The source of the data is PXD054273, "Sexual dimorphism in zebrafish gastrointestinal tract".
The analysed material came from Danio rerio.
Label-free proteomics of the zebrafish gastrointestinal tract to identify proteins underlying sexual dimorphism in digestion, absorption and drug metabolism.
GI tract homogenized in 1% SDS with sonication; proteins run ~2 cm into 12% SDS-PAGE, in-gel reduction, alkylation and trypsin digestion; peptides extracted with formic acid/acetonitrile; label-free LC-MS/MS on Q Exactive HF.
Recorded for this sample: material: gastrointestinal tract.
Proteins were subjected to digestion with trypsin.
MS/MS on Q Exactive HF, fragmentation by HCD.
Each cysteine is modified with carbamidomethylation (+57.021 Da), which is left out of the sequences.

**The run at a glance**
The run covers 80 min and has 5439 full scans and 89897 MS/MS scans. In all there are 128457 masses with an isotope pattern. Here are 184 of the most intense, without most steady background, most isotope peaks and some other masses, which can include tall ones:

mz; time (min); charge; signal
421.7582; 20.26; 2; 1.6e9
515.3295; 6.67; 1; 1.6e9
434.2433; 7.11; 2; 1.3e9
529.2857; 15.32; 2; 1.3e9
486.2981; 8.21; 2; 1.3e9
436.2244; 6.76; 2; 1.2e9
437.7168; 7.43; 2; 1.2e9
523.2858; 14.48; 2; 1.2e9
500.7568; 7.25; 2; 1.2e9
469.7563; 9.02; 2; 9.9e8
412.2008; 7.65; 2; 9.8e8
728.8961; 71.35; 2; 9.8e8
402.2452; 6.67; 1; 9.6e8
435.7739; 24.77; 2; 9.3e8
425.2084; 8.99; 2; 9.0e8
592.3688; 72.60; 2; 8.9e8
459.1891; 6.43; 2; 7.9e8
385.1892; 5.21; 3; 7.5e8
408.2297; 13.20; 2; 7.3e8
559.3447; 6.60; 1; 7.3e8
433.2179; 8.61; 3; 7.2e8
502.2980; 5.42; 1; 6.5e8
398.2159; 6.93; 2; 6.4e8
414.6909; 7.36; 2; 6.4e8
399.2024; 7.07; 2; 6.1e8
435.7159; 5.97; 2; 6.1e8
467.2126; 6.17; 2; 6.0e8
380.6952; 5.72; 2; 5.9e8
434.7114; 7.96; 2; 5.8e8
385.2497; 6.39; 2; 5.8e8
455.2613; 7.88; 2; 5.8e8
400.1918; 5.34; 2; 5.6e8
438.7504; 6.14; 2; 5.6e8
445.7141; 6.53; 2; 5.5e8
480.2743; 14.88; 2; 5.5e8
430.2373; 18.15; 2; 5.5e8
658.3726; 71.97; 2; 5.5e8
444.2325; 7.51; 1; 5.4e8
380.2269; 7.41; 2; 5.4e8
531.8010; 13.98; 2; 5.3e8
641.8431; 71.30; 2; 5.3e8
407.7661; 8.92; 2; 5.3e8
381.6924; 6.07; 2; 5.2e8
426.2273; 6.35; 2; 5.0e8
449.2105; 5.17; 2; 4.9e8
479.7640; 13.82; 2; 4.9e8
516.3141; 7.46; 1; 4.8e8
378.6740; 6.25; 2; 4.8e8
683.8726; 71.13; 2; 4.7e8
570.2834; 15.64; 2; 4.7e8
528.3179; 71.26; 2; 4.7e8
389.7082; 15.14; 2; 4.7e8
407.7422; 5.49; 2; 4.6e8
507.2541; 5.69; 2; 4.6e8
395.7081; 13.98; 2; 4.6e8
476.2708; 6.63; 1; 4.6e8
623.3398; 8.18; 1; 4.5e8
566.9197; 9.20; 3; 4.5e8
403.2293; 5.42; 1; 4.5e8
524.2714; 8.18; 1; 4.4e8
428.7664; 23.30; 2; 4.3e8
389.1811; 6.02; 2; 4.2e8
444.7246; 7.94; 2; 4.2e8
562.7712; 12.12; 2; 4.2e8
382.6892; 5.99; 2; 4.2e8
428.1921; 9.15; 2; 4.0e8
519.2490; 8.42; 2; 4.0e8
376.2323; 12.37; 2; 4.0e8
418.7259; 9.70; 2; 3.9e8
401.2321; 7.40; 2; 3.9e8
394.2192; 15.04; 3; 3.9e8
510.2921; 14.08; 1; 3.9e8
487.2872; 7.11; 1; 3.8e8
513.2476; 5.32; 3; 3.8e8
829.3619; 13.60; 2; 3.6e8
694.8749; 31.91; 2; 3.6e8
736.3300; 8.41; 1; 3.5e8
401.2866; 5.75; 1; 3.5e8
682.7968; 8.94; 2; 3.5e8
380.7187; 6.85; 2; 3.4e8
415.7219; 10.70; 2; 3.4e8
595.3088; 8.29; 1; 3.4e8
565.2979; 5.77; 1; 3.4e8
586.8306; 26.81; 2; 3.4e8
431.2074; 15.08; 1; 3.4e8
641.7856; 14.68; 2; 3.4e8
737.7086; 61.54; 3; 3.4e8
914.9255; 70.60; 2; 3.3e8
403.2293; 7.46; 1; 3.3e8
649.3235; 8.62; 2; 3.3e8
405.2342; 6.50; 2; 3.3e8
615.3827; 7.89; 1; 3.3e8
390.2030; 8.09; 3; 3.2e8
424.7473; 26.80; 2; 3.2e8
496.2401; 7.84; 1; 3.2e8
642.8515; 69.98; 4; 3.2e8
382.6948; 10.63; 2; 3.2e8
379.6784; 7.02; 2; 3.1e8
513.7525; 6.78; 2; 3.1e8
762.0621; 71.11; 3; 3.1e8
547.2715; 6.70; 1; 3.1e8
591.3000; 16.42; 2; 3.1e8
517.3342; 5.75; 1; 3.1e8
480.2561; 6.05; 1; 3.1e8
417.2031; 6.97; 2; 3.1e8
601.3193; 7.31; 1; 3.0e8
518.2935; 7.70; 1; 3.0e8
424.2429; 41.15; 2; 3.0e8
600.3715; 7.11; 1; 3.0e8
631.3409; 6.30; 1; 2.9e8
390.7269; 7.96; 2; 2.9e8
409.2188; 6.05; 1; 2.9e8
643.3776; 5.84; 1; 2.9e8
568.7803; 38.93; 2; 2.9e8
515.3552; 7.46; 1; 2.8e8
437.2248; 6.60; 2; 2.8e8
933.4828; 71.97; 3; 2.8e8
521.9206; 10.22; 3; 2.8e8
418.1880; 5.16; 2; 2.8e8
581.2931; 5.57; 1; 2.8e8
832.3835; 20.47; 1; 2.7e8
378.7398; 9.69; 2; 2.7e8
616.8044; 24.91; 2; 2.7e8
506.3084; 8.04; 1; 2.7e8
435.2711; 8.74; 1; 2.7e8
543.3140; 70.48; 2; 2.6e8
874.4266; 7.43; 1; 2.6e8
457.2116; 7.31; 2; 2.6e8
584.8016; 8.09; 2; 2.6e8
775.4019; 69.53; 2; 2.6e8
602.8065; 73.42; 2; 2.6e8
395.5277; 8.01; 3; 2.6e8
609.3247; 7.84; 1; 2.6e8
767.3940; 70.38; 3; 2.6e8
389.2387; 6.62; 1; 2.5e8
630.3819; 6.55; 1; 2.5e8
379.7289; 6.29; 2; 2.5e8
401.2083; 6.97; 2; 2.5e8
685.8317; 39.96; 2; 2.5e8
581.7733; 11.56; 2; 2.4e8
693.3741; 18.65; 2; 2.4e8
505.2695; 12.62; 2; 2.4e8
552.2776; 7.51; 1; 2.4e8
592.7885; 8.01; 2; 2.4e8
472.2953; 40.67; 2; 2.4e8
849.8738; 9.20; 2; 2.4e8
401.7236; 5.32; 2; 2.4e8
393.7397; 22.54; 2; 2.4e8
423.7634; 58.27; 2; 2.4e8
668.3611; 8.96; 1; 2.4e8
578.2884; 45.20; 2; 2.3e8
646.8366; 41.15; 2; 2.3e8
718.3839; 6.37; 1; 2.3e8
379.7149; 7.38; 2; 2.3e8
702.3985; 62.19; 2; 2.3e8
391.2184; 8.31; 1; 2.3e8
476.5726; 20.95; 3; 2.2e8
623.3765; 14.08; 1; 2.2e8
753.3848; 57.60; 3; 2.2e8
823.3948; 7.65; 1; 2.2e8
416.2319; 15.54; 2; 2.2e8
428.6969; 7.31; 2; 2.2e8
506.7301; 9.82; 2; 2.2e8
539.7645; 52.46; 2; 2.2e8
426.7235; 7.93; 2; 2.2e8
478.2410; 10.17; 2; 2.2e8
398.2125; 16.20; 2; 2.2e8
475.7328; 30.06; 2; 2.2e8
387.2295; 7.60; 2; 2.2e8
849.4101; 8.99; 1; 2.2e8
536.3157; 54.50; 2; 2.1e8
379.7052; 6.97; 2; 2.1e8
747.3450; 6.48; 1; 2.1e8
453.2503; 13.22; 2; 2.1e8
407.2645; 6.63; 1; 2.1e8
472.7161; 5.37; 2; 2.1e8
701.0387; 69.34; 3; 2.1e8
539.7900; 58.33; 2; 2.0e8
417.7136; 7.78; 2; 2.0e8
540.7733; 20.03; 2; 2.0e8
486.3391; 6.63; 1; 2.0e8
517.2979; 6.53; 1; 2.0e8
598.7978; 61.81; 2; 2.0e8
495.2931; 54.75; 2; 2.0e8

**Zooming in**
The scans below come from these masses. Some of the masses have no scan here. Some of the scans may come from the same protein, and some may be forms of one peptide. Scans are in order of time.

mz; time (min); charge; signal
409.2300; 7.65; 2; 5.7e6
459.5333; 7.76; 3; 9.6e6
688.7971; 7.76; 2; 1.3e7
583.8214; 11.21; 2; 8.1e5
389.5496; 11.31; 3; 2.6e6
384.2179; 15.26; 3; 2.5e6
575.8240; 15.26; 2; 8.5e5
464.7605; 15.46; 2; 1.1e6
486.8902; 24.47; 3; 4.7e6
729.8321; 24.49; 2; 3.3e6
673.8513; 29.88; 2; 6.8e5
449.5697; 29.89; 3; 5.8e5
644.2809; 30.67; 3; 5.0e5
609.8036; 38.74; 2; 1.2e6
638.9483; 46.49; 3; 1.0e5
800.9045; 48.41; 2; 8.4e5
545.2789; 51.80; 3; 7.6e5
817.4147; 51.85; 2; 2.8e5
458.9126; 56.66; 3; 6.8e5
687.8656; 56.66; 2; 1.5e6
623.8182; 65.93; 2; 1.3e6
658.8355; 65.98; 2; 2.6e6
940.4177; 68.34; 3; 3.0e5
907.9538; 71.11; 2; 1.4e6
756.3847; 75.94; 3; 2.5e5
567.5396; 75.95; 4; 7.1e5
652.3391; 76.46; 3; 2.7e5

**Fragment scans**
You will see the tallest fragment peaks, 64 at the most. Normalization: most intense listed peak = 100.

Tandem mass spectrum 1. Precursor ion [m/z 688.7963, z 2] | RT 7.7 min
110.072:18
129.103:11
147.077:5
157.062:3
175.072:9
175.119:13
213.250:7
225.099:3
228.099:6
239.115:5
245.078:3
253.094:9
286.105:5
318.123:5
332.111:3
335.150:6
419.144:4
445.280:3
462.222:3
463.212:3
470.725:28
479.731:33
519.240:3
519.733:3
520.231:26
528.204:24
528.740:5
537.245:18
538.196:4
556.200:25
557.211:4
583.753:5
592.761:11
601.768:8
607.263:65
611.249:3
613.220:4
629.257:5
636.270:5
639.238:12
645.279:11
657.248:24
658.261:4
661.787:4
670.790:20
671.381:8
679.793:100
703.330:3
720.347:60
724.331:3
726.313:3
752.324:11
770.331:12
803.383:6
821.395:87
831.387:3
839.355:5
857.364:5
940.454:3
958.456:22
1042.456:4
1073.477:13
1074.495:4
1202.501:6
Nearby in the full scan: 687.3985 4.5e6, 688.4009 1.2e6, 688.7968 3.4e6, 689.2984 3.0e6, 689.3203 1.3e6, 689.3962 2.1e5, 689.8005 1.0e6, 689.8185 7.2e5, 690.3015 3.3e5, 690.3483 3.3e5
Plausible peptides:
1. SSEDHTLSGQCR (confidence 99%)
Annotated peaks: 175.12 -> y1, 335.15 -> y2, 463.21 -> y3, 520.23 -> y4, 607.26 -> y5, 720.35 -> y6, 821.40 -> y7, 958.46 -> y8, 479.73 -> y8 2+, 1073.48 -> y9, 537.25 -> y9 2+, 601.77 -> y10 2+, 645.28 -> y11 2+, 175.07 -> b2, 419.14 -> b4, 556.20 -> b5, 657.25 -> b6, 770.33 -> b7, 857.36 -> b8, 1042.46 -> b10, 318.12 -> y2-NH3, 703.33 -> y6-NH3, 803.38 -> y7-H2O, 940.45 -> y8-H2O, 470.73 -> y8-H2O 2+, 592.76 -> y10-H2O 2+, 636.27 -> y11-H2O 2+, 157.06 -> b2-H2O, 286.11 -> b3-H2O, 538.20 -> b5-H2O, 639.24 -> b6-H2O, 752.32 -> b7-H2O, 839.36 -> b8-H2O, 147.08 -> a2, 528.20 -> a5, 629.26 -> a6, 679.79 -> p-H2O 2+, 225.10 -> int. DH-CO, 239.12 -> int. HT, 245.08 -> int. ED, 253.09 -> int. DH, 332.11 -> int. SED, 110.07 -> imm H

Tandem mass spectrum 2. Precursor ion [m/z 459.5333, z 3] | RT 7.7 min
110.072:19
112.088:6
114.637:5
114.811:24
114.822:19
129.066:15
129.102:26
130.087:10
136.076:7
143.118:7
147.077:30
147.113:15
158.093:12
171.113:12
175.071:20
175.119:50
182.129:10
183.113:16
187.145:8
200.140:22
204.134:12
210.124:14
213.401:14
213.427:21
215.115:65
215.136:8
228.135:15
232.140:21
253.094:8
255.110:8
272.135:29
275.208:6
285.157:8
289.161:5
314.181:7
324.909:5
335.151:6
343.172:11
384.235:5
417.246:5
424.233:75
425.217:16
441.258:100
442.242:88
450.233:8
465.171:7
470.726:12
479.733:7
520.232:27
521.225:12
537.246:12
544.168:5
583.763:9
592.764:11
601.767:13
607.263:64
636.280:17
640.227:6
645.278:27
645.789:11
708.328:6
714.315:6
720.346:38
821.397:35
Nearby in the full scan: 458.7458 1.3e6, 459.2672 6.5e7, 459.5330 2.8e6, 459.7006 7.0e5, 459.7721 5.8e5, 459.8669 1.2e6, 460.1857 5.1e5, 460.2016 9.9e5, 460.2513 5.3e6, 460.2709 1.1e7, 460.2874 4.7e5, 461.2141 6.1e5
Same neutral mass as scan 1, at another charge and at about the same time. Recurring here: that scan's y4, y5, y6, y7, y8 2+, y9 2+, y10 2+ and y11 2+.
Plausible peptides:
1. SSEDHTLSGQCR (confidence 99%)
Annotated peaks: 175.12 -> y1, 335.15 -> y2, 520.23 -> y4, 607.26 -> y5, 720.35 -> y6, 821.40 -> y7, 479.73 -> y8 2+, 537.25 -> y9 2+, 601.77 -> y10 2+, 645.28 -> y11 2+, 175.07 -> b2, 158.09 -> y1-NH3, 470.73 -> y8-H2O 2+, 592.76 -> y10-H2O 2+, 636.28 -> y11-H2O 2+, 147.08 -> a2, 110.07 -> imm H, 112.09 -> imm R-NH3

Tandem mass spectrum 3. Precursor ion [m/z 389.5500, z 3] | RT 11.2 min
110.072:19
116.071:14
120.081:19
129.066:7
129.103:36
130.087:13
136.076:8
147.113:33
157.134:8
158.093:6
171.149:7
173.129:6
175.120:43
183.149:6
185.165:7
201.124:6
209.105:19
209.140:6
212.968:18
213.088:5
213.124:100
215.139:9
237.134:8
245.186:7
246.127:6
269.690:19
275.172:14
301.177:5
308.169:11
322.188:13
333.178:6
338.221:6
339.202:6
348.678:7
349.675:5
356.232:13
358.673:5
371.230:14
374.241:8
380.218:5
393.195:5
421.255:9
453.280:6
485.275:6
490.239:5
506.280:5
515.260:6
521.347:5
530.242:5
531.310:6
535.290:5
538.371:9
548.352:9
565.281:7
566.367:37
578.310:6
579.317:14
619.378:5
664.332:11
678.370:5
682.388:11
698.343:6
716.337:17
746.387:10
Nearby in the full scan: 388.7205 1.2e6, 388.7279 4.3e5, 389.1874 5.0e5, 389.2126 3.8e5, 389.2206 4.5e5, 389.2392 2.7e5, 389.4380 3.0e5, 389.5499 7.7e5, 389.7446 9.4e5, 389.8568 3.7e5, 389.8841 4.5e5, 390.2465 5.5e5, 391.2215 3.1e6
Plausible peptides:
1. IAHVPM[+15.9949]QVGAK (confidence 99%)
Annotated peaks: 147.11 -> y1, 275.17 -> y3, 374.24 -> y4, 746.39 -> y7, 322.19 -> b3, 421.26 -> b4, 333.18 -> b6 2+, 129.10 -> y1-H2O, 130.09 -> y1-NH3, 201.12 -> y2-NH3, 356.23 -> y4-H2O, 485.28 -> y5-NH3, 682.39 -> y7-CH4SO, 157.13 -> a2, 110.07 -> imm H

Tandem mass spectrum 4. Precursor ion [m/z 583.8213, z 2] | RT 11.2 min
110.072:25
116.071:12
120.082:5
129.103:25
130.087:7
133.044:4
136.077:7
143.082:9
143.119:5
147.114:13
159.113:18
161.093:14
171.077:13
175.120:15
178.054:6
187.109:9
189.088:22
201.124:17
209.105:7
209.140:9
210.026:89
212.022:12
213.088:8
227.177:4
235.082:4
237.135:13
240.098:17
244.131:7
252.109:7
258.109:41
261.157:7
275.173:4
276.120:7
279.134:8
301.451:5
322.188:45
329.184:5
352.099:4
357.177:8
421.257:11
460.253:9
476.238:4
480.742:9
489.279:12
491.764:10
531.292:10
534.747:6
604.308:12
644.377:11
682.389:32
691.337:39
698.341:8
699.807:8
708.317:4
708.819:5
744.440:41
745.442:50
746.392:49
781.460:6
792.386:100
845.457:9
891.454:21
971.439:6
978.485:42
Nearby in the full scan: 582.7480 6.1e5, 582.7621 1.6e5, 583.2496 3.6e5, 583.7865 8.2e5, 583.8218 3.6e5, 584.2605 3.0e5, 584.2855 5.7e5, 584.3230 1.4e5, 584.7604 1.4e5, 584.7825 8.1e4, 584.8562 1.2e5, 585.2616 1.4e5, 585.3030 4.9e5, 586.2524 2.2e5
Same neutral mass as scan 3, in a different charge state and at about the same time. Shared peaks include scan 3's b3, b4, y1, y3 and y7.
Plausible peptides:
1. IAHVPM[+15.9949]QVGAK (confidence 99%)
Annotated peaks: 147.11 -> y1, 275.17 -> y3, 746.39 -> y7, 845.46 -> y8, 491.76 -> y9 2+, 322.19 -> b3, 421.26 -> b4, 129.10 -> y1-H2O, 130.09 -> y1-NH3, 201.12 -> y2-NH3, 682.39 -> y7-CH4SO, 781.46 -> y8-CH4SO, 110.07 -> imm H

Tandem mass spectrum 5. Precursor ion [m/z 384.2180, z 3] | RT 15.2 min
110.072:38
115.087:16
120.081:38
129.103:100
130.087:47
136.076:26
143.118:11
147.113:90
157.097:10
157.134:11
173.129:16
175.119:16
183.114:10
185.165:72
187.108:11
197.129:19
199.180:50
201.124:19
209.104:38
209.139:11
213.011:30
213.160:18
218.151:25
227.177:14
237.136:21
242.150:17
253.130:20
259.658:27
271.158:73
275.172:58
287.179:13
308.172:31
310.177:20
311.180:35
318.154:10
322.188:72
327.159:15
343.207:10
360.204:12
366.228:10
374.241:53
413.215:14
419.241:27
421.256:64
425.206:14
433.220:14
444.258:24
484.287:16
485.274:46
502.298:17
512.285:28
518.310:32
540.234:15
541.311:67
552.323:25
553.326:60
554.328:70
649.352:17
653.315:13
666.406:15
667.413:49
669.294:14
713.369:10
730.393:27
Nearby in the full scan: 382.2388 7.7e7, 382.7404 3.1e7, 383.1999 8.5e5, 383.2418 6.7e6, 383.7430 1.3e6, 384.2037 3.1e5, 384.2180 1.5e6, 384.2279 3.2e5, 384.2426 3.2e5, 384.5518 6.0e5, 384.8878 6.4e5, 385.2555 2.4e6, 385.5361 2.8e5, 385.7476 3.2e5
Relative to scan 4, this peptide measures about 16.00 Da lighter. Recurring here: scan 4's b3, b4, y1 and y3. Moved by the same mass: scan 4's y7 to 730.39.
Plausible peptides:
1. IAHVPMQVGAK (confidence 99%)
Annotated peaks: 147.11 -> y1, 218.15 -> y2, 275.17 -> y3, 374.24 -> y4, 502.30 -> y5, 730.39 -> y7, 322.19 -> b3, 421.26 -> b4, 518.31 -> b5, 259.66 -> b5 2+, 649.35 -> b6, 129.10 -> y1-H2O, 130.09 -> y1-NH3, 201.12 -> y2-NH3, 485.27 -> y5-NH3, 713.37 -> y7-NH3, 157.13 -> a2, 308.17 -> int. AHV, 110.07 -> imm H

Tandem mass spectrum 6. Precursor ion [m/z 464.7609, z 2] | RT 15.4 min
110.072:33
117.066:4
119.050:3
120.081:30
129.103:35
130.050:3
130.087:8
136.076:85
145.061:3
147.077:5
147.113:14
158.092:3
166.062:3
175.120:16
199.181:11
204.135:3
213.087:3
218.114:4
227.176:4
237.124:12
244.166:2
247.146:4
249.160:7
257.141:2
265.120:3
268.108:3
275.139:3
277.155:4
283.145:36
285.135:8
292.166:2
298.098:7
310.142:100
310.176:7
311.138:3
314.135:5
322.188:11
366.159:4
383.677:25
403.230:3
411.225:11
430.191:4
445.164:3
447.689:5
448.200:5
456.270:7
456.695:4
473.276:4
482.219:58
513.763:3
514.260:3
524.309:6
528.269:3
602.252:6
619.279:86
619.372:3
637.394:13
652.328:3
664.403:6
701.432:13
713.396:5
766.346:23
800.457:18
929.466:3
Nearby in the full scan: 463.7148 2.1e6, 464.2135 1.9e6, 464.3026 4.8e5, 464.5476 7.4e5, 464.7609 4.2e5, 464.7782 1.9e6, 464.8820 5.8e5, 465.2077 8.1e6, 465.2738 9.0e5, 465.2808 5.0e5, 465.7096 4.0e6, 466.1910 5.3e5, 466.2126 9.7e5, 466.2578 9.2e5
Plausible peptides:
1. TYIKFEK (confidence 65%)
2. something unlisted (confidence 35%)
Annotated peaks: 147.11 -> y1, 664.40 -> y5, 265.12 -> b2, 129.10 -> y1-H2O, 130.09 -> y1-NH3, 237.12 -> a2, 120.08 -> imm F, 136.08 -> imm Y

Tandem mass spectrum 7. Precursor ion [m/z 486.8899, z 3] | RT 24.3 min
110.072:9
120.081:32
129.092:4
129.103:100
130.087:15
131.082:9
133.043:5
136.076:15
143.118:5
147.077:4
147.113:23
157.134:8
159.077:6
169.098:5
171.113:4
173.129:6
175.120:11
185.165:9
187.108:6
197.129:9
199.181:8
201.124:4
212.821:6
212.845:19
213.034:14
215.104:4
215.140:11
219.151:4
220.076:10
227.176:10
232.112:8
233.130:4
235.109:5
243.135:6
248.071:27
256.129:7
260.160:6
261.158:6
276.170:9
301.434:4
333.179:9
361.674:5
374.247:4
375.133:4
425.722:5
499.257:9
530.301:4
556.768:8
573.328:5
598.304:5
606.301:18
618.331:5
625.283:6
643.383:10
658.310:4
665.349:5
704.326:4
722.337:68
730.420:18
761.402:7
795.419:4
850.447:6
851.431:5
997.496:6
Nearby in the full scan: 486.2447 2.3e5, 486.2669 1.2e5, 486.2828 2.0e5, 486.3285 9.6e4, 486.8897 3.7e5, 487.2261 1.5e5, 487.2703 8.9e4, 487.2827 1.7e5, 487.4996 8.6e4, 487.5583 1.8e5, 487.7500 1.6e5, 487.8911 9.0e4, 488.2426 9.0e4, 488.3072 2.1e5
Plausible peptides:
1. SCVDFKPYEGEK (confidence 99%)
Annotated peaks: 147.11 -> y1, 333.18 -> y3, 625.28 -> y5, 722.34 -> y6, 361.67 -> y6 2+, 850.45 -> y7, 425.72 -> y7 2+, 997.50 -> y8, 499.26 -> y8 2+, 556.77 -> y9 2+, 606.30 -> y10 2+, 248.07 -> b2, 129.10 -> y1-H2O, 130.09 -> y1-NH3, 704.33 -> y6-H2O, 220.08 -> a2, 375.13 -> int. CVD, 120.08 -> imm F, 133.04 -> imm C(cam), 136.08 -> imm Y

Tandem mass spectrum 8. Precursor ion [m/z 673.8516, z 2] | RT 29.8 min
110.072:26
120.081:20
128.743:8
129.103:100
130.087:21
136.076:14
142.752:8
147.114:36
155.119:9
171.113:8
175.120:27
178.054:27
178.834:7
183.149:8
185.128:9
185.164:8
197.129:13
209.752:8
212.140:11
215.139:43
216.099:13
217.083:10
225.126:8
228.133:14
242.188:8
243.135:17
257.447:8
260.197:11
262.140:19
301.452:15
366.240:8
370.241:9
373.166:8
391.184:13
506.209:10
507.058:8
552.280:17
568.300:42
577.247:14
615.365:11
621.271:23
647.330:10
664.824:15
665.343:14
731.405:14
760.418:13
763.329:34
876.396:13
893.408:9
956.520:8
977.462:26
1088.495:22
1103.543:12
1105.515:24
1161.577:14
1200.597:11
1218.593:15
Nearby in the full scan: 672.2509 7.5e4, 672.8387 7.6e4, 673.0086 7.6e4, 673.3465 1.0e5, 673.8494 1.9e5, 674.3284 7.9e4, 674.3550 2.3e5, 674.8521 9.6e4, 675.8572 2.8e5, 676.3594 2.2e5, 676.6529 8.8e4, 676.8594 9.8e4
Plausible peptides:
1. KLQTIWADEDK (confidence 99%)
Annotated peaks: 147.11 -> y1, 262.14 -> y2, 391.18 -> y3, 506.21 -> y4, 577.25 -> y5, 763.33 -> y6, 876.40 -> y7, 977.46 -> y8, 1105.52 -> y9, 1218.59 -> y10, 242.19 -> b2, 370.24 -> b3, 956.52 -> b8, 1200.60 -> b10, 129.10 -> y1-H2O, 130.09 -> y1-NH3, 373.17 -> y3-H2O, 1088.50 -> y9-NH3, 665.34 -> p-NH3 2+

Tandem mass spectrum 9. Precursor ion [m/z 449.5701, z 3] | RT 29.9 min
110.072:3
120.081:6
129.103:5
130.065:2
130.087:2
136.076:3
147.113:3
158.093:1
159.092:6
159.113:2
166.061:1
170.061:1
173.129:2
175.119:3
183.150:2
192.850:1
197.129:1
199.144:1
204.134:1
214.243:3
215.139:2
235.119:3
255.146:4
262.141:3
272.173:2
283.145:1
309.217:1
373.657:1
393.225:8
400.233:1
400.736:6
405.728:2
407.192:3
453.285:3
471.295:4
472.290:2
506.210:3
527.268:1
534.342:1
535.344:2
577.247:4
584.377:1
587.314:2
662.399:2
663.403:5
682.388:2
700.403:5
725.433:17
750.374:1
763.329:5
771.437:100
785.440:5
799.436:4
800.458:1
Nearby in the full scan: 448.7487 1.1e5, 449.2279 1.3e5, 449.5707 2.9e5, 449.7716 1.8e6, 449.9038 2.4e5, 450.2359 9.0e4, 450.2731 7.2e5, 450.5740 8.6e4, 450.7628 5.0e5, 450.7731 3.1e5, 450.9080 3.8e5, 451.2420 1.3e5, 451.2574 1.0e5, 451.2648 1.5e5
Same neutral mass as scan 8, at another charge and at about the same time. Shared peaks include that scan's y1, y2, y4, y5 and y6.
Plausible peptides:
1. KLQTIWADEDK (confidence 90%)
Annotated peaks: 147.11 -> y1, 262.14 -> y2, 506.21 -> y4, 577.25 -> y5, 763.33 -> y6, 471.30 -> b4, 584.38 -> b5, 129.10 -> y1-H2O, 130.09 -> y1-NH3, 373.66 -> y6-NH3 2+, 453.29 -> b4-H2O, 159.09 -> imm W

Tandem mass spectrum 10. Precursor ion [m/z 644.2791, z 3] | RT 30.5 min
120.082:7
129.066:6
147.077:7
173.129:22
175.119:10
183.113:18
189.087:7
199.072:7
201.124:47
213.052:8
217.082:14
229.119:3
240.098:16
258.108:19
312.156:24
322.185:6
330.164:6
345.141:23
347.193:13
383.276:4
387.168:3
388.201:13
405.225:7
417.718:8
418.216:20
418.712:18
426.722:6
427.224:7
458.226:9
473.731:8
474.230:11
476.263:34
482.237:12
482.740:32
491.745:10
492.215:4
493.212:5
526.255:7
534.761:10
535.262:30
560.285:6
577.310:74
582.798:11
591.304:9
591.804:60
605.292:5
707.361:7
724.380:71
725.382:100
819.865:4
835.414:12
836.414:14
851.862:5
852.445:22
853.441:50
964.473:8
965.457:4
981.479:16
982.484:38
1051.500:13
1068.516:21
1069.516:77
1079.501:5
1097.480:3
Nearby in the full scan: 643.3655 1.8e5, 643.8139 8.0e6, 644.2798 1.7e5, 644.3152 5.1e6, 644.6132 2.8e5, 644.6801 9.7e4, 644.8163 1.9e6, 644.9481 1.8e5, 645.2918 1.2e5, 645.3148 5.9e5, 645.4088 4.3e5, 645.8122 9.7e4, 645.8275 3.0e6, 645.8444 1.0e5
Plausible peptides:
1. DLGYTM[+15.9949]HFDTSSGQAER (confidence 90%)
Annotated peaks: 175.12 -> y1, 560.29 -> y5, 1097.48 -> y10, 851.86 -> y15 2+, 229.12 -> b2, 819.87 -> y15-CH4SO 2+, 201.12 -> a2, 120.08 -> imm F

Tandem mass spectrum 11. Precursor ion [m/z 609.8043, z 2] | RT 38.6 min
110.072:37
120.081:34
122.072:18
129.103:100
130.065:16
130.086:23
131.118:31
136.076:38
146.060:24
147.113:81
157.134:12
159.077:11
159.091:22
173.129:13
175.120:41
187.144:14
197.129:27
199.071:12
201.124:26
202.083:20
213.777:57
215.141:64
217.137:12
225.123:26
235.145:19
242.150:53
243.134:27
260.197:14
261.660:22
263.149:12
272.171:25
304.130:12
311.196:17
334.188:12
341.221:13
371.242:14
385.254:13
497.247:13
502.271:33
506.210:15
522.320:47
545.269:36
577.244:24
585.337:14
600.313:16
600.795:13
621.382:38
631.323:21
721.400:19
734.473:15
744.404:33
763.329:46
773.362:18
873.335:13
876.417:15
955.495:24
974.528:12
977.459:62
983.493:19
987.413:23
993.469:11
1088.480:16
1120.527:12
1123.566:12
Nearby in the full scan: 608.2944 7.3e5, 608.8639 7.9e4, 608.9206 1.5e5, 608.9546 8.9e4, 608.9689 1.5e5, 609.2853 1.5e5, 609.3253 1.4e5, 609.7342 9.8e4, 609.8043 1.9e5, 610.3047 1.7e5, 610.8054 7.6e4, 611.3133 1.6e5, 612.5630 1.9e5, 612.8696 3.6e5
Compared with scan 9, the neutral mass is about 128.09 Da lighter. Shared peaks include scan 9's y1, y4, y5 and y6.
Plausible peptides:
1. LQTIWADEDK (confidence 99%)
Annotated peaks: 147.11 -> y1, 506.21 -> y4, 577.24 -> y5, 763.33 -> y6, 876.42 -> y7, 977.46 -> y8, 242.15 -> b2, 129.10 -> y1-H2O, 130.09 -> y1-NH3, 1088.48 -> y9-NH3, 225.12 -> b2-NH3, 600.80 -> p-H2O 2+, 159.09 -> imm W

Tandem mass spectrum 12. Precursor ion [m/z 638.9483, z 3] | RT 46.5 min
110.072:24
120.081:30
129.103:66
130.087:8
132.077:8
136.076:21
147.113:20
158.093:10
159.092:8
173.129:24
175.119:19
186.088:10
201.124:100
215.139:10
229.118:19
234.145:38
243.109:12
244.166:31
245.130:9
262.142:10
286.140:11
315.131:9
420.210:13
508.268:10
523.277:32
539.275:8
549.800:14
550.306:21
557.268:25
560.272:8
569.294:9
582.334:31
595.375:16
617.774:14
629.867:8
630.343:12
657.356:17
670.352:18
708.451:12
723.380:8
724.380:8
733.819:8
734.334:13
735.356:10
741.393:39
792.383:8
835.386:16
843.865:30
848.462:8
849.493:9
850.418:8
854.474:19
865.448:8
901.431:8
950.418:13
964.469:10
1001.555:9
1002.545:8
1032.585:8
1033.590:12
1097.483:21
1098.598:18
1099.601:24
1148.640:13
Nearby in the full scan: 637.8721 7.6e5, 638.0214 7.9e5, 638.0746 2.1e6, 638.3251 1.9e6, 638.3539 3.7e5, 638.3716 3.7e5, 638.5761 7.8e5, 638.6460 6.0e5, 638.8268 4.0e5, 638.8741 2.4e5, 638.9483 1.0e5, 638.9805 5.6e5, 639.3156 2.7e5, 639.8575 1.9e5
Against scan 10, the neutral mass is about 15.99 Da lighter. Recurring here: scan 10's b2, y1, y5 and y10. Shifted by that mass, divided by the ion's charge: scan 10's y15 2+ to 843.87.
Plausible peptides:
1. DLGYTMHFDTSSGQAER (confidence 99%)
Annotated peaks: 175.12 -> y1, 560.27 -> y5, 734.33 -> y7, 835.39 -> y8, 950.42 -> y9, 1097.48 -> y10, 617.77 -> y11 2+, 733.82 -> y13 2+, 843.87 -> y15 2+, 229.12 -> b2, 286.14 -> b3, 158.09 -> y1-NH3, 201.12 -> a2, 110.07 -> imm H, 120.08 -> imm F, 136.08 -> imm Y
Likely also present: ISNQEEDPFIAIHADSK [z=3] - 147.11 -> y1, 234.15 -> y2, 420.21 -> y4, 557.27 -> y5, 670.35 -> y6, 741.39 -> y7, 854.47 -> y8, 1098.60 -> y10

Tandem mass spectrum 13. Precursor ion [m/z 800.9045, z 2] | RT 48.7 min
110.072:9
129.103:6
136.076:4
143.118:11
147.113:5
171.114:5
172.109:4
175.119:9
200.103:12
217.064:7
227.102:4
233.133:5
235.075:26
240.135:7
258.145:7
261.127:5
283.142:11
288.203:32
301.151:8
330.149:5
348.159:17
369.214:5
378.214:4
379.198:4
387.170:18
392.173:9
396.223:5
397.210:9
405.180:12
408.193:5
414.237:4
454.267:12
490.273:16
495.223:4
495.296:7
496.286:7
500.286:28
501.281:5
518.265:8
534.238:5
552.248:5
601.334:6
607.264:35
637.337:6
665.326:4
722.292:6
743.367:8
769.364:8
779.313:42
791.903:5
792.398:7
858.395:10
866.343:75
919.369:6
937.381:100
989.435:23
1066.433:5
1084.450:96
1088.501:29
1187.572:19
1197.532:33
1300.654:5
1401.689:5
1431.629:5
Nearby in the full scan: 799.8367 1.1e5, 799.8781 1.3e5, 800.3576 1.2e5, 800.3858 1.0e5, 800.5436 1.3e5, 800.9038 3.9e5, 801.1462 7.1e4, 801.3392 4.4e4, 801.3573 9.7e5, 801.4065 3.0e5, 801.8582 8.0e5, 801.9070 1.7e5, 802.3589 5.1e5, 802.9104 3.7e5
Plausible peptides:
1. QATIVVMDQDPDIR (confidence 99%)
Annotated peaks: 175.12 -> y1, 288.20 -> y2, 500.29 -> y4, 743.37 -> y6, 858.40 -> y7, 989.44 -> y8, 495.22 -> y8 2+, 1088.50 -> y9, 1187.57 -> y10, 1300.65 -> y11, 1401.69 -> y12, 200.10 -> b2, 301.15 -> b3, 414.24 -> b4, 283.14 -> b3-H2O, 396.22 -> b4-H2O, 397.21 -> b4-NH3, 495.30 -> b5-H2O, 172.11 -> a2, 791.90 -> p-H2O 2+, 792.40 -> p-NH3 2+
Likely also present: GISM[+15.9949]LFASGDSGAGCR [z=2] - 171.11 -> b2, 258.15 -> b3, 392.17 -> y3, 405.18 -> b4, 518.27 -> b5, 607.26 -> y6, 722.29 -> y7, 779.31 -> y8, 866.34 -> y9, 937.38 -> y10, 1084.45 -> y11, 1197.53 -> y12

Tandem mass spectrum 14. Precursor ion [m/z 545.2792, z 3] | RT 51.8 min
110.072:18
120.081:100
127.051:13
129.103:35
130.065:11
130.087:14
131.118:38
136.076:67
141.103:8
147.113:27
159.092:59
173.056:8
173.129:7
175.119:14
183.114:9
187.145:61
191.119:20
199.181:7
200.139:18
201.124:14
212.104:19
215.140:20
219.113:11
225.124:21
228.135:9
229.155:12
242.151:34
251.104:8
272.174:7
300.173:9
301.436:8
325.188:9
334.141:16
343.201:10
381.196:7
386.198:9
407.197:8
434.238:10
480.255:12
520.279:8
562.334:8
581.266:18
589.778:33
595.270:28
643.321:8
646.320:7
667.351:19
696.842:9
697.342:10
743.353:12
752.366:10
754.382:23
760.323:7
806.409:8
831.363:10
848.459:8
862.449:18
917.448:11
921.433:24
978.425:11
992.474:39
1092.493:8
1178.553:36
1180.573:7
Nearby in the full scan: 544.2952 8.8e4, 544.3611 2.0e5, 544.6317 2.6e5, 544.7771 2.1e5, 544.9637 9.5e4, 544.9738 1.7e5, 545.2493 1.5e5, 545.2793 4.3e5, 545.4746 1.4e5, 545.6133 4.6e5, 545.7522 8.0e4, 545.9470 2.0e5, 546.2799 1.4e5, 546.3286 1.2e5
Compared with scan 11, this peptide measures about 415.22 Da heavier. Shared peaks include scan 11's b2 and y1. Shifted by that mass: scan 11's y4 to 921.43 (y7 here), y5 to 992.47 (y8 here), y6 to 1178.55 (y9 here).
Plausible peptides:
1. LQTIWADEDKTWK (confidence 99%)
Annotated peaks: 147.11 -> y1, 434.24 -> y3, 562.33 -> y4, 806.41 -> y6, 921.43 -> y7, 992.47 -> y8, 1178.55 -> y9, 589.78 -> y9 2+, 646.32 -> y10 2+, 696.84 -> y11 2+, 242.15 -> b2, 343.20 -> b3, 129.10 -> y1-H2O, 130.09 -> y1-NH3, 581.27 -> y9-NH3 2+, 752.37 -> y12-NH3 2+, 225.12 -> b2-NH3, 325.19 -> b3-H2O, 159.09 -> imm W, 697.34 -> y11 2+ isotope

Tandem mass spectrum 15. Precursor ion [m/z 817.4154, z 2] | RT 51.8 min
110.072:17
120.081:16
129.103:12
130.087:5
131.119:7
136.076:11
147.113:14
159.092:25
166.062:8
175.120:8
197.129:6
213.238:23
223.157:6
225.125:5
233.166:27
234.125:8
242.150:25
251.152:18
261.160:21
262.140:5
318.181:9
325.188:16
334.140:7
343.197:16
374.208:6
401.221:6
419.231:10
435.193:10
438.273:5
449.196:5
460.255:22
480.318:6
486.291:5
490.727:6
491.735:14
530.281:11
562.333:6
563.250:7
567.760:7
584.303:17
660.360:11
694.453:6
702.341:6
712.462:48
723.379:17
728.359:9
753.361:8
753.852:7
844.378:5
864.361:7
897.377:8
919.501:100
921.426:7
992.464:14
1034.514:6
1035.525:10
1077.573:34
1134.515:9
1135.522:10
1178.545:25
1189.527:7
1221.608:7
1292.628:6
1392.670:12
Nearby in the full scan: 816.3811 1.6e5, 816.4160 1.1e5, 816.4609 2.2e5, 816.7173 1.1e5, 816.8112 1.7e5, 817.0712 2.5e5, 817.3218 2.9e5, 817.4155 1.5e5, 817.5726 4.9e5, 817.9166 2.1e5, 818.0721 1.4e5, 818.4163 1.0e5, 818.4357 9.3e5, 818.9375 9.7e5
The same neutral mass as scan 14, in a different charge state and at about the same time. The peaks in common include that scan's b2, b3, y1, y4, y7, y8 and y9.
Plausible peptides:
1. LQTIWADEDKTWK (confidence 99%)
Annotated peaks: 147.11 -> y1, 562.33 -> y4, 921.43 -> y7, 992.46 -> y8, 1178.55 -> y9, 1392.67 -> y11, 242.15 -> b2, 343.20 -> b3, 129.10 -> y1-H2O, 130.09 -> y1-NH3, 225.13 -> b2-NH3, 325.19 -> b3-H2O, 438.27 -> b4-H2O, 401.22 -> int. TIW, 159.09 -> imm W

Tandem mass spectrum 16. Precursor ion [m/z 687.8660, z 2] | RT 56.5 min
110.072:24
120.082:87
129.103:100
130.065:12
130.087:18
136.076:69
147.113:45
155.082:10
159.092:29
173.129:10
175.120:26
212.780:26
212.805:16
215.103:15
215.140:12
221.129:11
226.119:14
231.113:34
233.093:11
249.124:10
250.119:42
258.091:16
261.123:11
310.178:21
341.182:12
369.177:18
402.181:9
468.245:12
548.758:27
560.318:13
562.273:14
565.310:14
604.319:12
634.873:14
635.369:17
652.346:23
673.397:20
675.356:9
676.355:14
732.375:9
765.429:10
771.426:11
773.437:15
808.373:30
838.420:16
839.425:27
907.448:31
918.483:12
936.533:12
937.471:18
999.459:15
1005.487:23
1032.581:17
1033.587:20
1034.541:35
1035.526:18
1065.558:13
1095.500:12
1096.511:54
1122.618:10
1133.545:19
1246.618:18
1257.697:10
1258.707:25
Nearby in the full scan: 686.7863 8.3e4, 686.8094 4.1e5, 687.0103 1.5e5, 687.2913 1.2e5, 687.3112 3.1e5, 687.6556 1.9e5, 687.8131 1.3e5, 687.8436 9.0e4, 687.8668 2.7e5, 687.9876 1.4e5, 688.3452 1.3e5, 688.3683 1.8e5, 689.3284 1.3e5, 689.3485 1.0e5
Plausible peptides:
1. KLQCLQFFYK (confidence 99%)
Annotated peaks: 147.11 -> y1, 310.18 -> y2, 604.32 -> y4, 732.38 -> y5, 1005.49 -> y7, 1133.55 -> y8, 1246.62 -> y9, 771.43 -> b6, 918.48 -> b7, 1065.56 -> b8, 129.10 -> y1-H2O, 130.09 -> y1-NH3, 402.18 -> int. LQC, 120.08 -> imm F, 136.08 -> imm Y

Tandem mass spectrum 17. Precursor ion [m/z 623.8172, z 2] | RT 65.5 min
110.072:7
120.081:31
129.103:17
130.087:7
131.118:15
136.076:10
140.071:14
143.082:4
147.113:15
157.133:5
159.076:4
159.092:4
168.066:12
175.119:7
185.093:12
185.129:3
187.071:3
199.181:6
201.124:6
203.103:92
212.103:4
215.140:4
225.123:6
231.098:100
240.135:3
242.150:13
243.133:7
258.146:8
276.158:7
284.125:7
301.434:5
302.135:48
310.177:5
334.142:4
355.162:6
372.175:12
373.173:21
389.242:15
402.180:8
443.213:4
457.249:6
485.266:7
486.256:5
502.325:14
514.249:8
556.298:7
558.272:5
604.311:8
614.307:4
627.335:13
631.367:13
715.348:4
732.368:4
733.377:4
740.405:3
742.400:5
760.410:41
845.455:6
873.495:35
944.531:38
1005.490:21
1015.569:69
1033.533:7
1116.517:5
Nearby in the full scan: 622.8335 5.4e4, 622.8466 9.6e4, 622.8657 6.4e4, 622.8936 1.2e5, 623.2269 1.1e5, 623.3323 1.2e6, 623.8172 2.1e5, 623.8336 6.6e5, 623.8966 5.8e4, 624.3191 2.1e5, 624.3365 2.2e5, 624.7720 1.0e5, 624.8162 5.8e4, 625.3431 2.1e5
Against scan 16, this peptide measures about 128.10 Da lighter. The peaks in common include scan 16's y1, y2, y4, y5 and y7.
Plausible peptides:
1. LQCLQFFYK (confidence 99%)
Annotated peaks: 147.11 -> y1, 310.18 -> y2, 457.25 -> y3, 604.31 -> y4, 732.37 -> y5, 845.46 -> y6, 1005.49 -> y7, 242.15 -> b2, 402.18 -> b3, 129.10 -> y1-H2O, 130.09 -> y1-NH3, 715.35 -> y5-NH3, 1116.52 -> y8-NH3, 225.12 -> b2-NH3, 120.08 -> imm F, 136.08 -> imm Y

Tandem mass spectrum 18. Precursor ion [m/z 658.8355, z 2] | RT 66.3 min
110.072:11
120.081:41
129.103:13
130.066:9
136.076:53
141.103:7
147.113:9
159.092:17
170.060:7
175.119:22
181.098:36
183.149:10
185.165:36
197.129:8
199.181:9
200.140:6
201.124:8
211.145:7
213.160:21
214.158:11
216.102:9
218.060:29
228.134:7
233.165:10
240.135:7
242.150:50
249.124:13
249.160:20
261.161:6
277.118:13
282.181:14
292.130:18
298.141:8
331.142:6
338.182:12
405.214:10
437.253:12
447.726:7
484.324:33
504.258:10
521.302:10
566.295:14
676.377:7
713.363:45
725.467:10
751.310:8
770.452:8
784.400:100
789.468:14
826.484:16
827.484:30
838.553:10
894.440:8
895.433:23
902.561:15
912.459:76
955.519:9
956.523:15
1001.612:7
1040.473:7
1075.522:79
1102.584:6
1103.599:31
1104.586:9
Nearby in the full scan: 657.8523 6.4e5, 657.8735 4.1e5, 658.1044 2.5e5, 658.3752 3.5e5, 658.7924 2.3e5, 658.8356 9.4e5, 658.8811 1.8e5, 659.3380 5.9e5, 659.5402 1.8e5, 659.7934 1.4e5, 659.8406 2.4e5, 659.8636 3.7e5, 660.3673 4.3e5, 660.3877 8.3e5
Plausible peptides:
1. GAIYQAFEVYR (confidence 99%)
Annotated peaks: 175.12 -> y1, 338.18 -> y2, 437.25 -> y3, 566.30 -> y4, 713.36 -> y5, 784.40 -> y6, 912.46 -> y7, 1075.52 -> y8, 242.15 -> b3, 405.21 -> b4, 894.44 -> y7-H2O, 895.43 -> y7-NH3, 447.73 -> y7-H2O 2+, 214.16 -> a3, 249.12 -> int. FE-CO, 277.12 -> int. FE, 292.13 -> int. YQ, 120.08 -> imm F, 136.08 -> imm Y
Likely also present: VIFEGGIDPVLR [z=2] - 213.16 -> b2, 484.32 -> y4, 826.48 -> y8, 955.52 -> y9, 1102.58 -> y10

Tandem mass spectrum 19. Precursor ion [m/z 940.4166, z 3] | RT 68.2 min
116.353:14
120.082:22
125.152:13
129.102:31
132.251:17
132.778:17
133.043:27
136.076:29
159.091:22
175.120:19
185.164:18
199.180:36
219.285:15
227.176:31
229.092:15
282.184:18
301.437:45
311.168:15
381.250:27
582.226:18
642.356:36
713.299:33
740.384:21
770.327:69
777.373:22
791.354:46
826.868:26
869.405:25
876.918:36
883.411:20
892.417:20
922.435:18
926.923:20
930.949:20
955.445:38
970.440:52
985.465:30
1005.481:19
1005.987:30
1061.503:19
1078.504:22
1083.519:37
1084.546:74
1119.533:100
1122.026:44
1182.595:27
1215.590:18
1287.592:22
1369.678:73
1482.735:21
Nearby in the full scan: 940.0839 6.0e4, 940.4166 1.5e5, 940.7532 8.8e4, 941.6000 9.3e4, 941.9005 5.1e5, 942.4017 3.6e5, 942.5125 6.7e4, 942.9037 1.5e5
Plausible peptides:
1. GDGCWSFVGDQQNGQVLSLGPGCDHK at M+1 (confidence 90%)
Annotated peaks: 713.30 -> y6, 770.33 -> y7, 883.41 -> y8, 970.44 -> y9, 1083.52 -> y10, 1182.60 -> y11, 869.41 -> y16 2+, 926.92 -> y17 2+, 955.45 -> y18 2+, 1078.50 -> y20 2+, 1122.03 -> y21 2+, 129.10 -> y1-H2O, 120.08 -> imm F, 133.04 -> imm C(cam), 159.09 -> imm W

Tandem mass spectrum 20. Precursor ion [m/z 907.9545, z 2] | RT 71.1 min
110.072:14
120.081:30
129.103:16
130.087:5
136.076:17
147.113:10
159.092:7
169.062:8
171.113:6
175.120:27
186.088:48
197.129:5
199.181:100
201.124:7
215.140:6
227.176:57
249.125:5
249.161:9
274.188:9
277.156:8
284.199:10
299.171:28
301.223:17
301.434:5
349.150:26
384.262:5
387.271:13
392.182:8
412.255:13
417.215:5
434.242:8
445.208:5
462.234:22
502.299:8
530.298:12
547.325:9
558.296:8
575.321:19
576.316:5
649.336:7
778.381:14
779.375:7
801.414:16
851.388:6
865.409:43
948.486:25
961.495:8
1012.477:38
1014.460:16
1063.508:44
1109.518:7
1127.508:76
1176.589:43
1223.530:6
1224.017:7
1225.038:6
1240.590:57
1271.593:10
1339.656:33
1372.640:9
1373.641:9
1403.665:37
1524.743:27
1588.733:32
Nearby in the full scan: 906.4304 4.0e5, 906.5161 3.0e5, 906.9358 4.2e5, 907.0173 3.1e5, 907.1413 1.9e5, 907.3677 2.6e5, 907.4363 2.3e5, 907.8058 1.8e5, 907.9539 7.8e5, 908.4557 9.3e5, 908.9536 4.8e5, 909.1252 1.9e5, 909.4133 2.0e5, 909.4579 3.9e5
Plausible peptides:
1. IIGQYLDFSEM[+15.9949]DIVR (confidence 99%)
Annotated peaks: 175.12 -> y1, 274.19 -> y2, 387.27 -> y3, 502.30 -> y4, 649.34 -> y5, 778.38 -> y6, 865.41 -> y7, 1012.48 -> y8, 1127.51 -> y9, 1240.59 -> y10, 1403.67 -> y11, 1588.73 -> y13, 227.18 -> b2, 284.20 -> b3, 412.26 -> b4, 575.32 -> b5, 801.41 -> y7-CH4SO, 948.49 -> y8-CH4SO, 1063.51 -> y9-CH4SO, 1176.59 -> y10-CH4SO, 1339.66 -> y11-CH4SO, 1524.74 -> y13-CH4SO, 558.30 -> b5-NH3, 199.18 -> a2, 384.26 -> a4, 547.33 -> a5, 171.11 -> int. IG, 186.09 -> int. GQ, 249.16 -> int. YL-CO, 277.16 -> int. YL, 299.17 -> int. IGQ, 349.15 -> int. GQY, 392.18 -> int. YLD, 462.23 -> int. IGQY, 120.08 -> imm F, 136.08 -> imm Y

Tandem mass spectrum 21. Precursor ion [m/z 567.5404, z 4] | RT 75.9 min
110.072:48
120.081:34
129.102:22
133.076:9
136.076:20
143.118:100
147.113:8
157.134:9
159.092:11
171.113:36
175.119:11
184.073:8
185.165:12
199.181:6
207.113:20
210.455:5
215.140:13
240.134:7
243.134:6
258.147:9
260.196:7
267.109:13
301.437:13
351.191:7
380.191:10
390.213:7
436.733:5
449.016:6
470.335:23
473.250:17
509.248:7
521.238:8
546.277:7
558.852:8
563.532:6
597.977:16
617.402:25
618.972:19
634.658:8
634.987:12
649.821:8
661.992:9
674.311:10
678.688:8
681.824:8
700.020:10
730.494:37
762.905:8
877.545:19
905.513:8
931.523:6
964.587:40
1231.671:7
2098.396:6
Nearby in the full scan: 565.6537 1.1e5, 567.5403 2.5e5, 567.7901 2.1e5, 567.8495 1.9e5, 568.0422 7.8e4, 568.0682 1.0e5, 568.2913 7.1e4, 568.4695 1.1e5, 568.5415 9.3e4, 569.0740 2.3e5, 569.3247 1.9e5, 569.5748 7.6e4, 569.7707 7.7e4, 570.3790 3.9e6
Plausible peptides:
1. AVIEHELLHALGFYHM[+15.9949]QSR (confidence 90%)
Annotated peaks: 175.12 -> y1, 390.21 -> y3, 674.31 -> y5, 521.24 -> y8 2+, 681.82 -> y11 2+, 618.97 -> y15 3+, 661.99 -> y16 3+, 171.11 -> b2, 905.51 -> b8, 473.25 -> y4-CH4SO, 143.12 -> a2, 380.19 -> int. IEH, 110.07 -> imm H, 120.08 -> imm F, 136.08 -> imm Y

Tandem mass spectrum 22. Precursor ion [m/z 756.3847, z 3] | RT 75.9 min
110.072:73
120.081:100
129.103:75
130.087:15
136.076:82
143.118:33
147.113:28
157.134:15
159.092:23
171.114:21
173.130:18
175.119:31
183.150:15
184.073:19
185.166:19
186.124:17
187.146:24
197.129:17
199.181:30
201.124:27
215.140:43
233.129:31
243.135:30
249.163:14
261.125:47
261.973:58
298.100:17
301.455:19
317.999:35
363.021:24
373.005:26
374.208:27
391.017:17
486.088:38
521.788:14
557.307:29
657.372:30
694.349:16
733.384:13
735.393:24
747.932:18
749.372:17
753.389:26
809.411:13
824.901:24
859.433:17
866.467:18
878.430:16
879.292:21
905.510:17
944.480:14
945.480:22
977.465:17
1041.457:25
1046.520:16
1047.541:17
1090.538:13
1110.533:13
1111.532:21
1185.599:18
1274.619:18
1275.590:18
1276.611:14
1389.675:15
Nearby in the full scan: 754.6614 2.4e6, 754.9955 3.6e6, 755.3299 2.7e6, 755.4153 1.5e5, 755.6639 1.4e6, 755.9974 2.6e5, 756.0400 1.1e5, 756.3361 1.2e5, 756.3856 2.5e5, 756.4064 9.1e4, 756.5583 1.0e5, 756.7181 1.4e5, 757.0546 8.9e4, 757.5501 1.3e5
The same neutral mass as scan 21, at another charge and at about the same time. The peaks in common include scan 21's b2, b8 and y1.
Plausible peptides:
1. AVIEHELLHALGFYHM[+15.9949]QSR (confidence 90%)
Annotated peaks: 175.12 -> y1, 1041.46 -> y8, 859.43 -> y14 2+, 171.11 -> b2, 905.51 -> b8, 521.79 -> b9 2+, 557.31 -> b10 2+, 977.47 -> y8-CH4SO, 1090.54 -> y9-CH4SO, 143.12 -> a2, 110.07 -> imm H, 120.08 -> imm F, 136.08 -> imm Y

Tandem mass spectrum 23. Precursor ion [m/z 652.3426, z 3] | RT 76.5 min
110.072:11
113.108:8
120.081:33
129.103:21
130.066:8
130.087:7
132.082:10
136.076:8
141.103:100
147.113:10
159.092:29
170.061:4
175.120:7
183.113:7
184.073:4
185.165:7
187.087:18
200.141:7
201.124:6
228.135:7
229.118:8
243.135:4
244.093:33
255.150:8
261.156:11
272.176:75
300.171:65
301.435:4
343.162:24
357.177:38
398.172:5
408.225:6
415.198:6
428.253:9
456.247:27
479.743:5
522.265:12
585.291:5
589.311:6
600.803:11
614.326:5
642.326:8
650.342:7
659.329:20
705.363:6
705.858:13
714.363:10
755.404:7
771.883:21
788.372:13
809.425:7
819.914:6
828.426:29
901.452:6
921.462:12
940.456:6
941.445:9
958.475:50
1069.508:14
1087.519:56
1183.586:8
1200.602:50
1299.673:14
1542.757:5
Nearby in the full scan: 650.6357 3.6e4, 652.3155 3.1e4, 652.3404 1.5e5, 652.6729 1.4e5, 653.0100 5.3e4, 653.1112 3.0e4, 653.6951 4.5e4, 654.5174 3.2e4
Plausible peptides:
1. IWLDQVIEGLEHNFNK (confidence 90%)
Annotated peaks: 147.11 -> y1, 261.16 -> y2, 408.23 -> y3, 522.27 -> y4, 659.33 -> y5, 788.37 -> y6, 901.45 -> y7, 958.48 -> y8, 479.74 -> y8 2+, 1087.52 -> y9, 1200.60 -> y10, 600.80 -> y10 2+, 1299.67 -> y11, 650.34 -> y11 2+, 714.36 -> y12 2+, 1542.76 -> y13, 771.88 -> y13 2+, 828.43 -> y14 2+, 921.46 -> y15 2+, 300.17 -> b2, 755.40 -> b6, 129.10 -> y1-H2O, 130.09 -> y1-NH3, 940.46 -> y8-H2O, 941.45 -> y8-NH3, 1069.51 -> y9-H2O, 1183.59 -> y10-NH3, 705.36 -> y12-H2O 2+, 705.86 -> y12-NH3 2+, 819.91 -> y14-NH3 2+, 272.18 -> a2, 200.14 -> int. QV-CO, 201.12 -> int. LD-CO, 228.14 -> int. QV, 229.12 -> int. LD, 243.14 -> int. IE, 244.09 -> int. DQ, 343.16 -> int. DQV, 357.18 -> int. LDQ, 415.20 -> int. WLD, 456.25 -> int. LDQV, 110.07 -> imm H, 120.08 -> imm F, 159.09 -> imm W

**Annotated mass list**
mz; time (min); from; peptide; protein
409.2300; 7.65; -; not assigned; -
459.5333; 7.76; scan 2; SSEDHTLSGQCR; mep1a.1
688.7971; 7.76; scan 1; SSEDHTLSGQCR; mep1a.1
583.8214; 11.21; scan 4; IAHVPM[+15.9949]QVGAK; mep1a.1
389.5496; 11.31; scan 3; IAHVPM[+15.9949]QVGAK; mep1a.1
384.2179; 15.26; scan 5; IAHVPMQVGAK; mep1a.1
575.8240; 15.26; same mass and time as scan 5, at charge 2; IAHVPMQVGAK; mep1a.1
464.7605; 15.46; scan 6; TYIKFEK (uncertain); mep1a.1, if the peptide is right
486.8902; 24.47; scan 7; SCVDFKPYEGEK; mep1a.1
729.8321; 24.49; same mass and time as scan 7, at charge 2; SCVDFKPYEGEK; mep1a.1
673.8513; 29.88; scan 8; KLQTIWADEDK; mep1a.1
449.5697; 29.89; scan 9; KLQTIWADEDK; mep1a.1
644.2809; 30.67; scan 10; DLGYTM[+15.9949]HFDTSSGQAER; mep1a.1
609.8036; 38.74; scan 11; LQTIWADEDK; mep1a.1
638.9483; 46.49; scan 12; DLGYTMHFDTSSGQAER; mep1a.1
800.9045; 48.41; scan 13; QATIVVMDQDPDIR; mep1a.1
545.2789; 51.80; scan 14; LQTIWADEDKTWK; mep1a.1
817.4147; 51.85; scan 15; LQTIWADEDKTWK; mep1a.1
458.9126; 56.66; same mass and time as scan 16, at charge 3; KLQCLQFFYK; mep1a.1
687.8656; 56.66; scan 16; KLQCLQFFYK; mep1a.1
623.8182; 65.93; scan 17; LQCLQFFYK; mep1a.1
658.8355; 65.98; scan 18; GAIYQAFEVYR; mep1a.1
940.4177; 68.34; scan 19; GDGCWSFVGDQQNGQVLSLGPGCDHK at M+1; mep1a.1
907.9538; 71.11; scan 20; IIGQYLDFSEM[+15.9949]DIVR; mep1a.1
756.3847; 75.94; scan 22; AVIEHELLHALGFYHM[+15.9949]QSR; mep1a.1
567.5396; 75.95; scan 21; AVIEHELLHALGFYHM[+15.9949]QSR; mep1a.1
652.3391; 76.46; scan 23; IWLDQVIEGLEHNFNK; mep1a.1

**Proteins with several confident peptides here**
- Scans 1, 2, 3, 4, 5, 7, 8, 9, 10, 11, 12, 13, 14, 15, 16, 17, 18, 19, 20, 21, 22 and 23: 15 peptides of Metalloendopeptidase (mep1a.1, Q5RHM1). These scans cover residues 85-95, 98-109, 117-161, 170-185, 230-244, 286-314, 328-337, 364-388 and 496-509 of its 598 residues. Scan 6 may belong here too.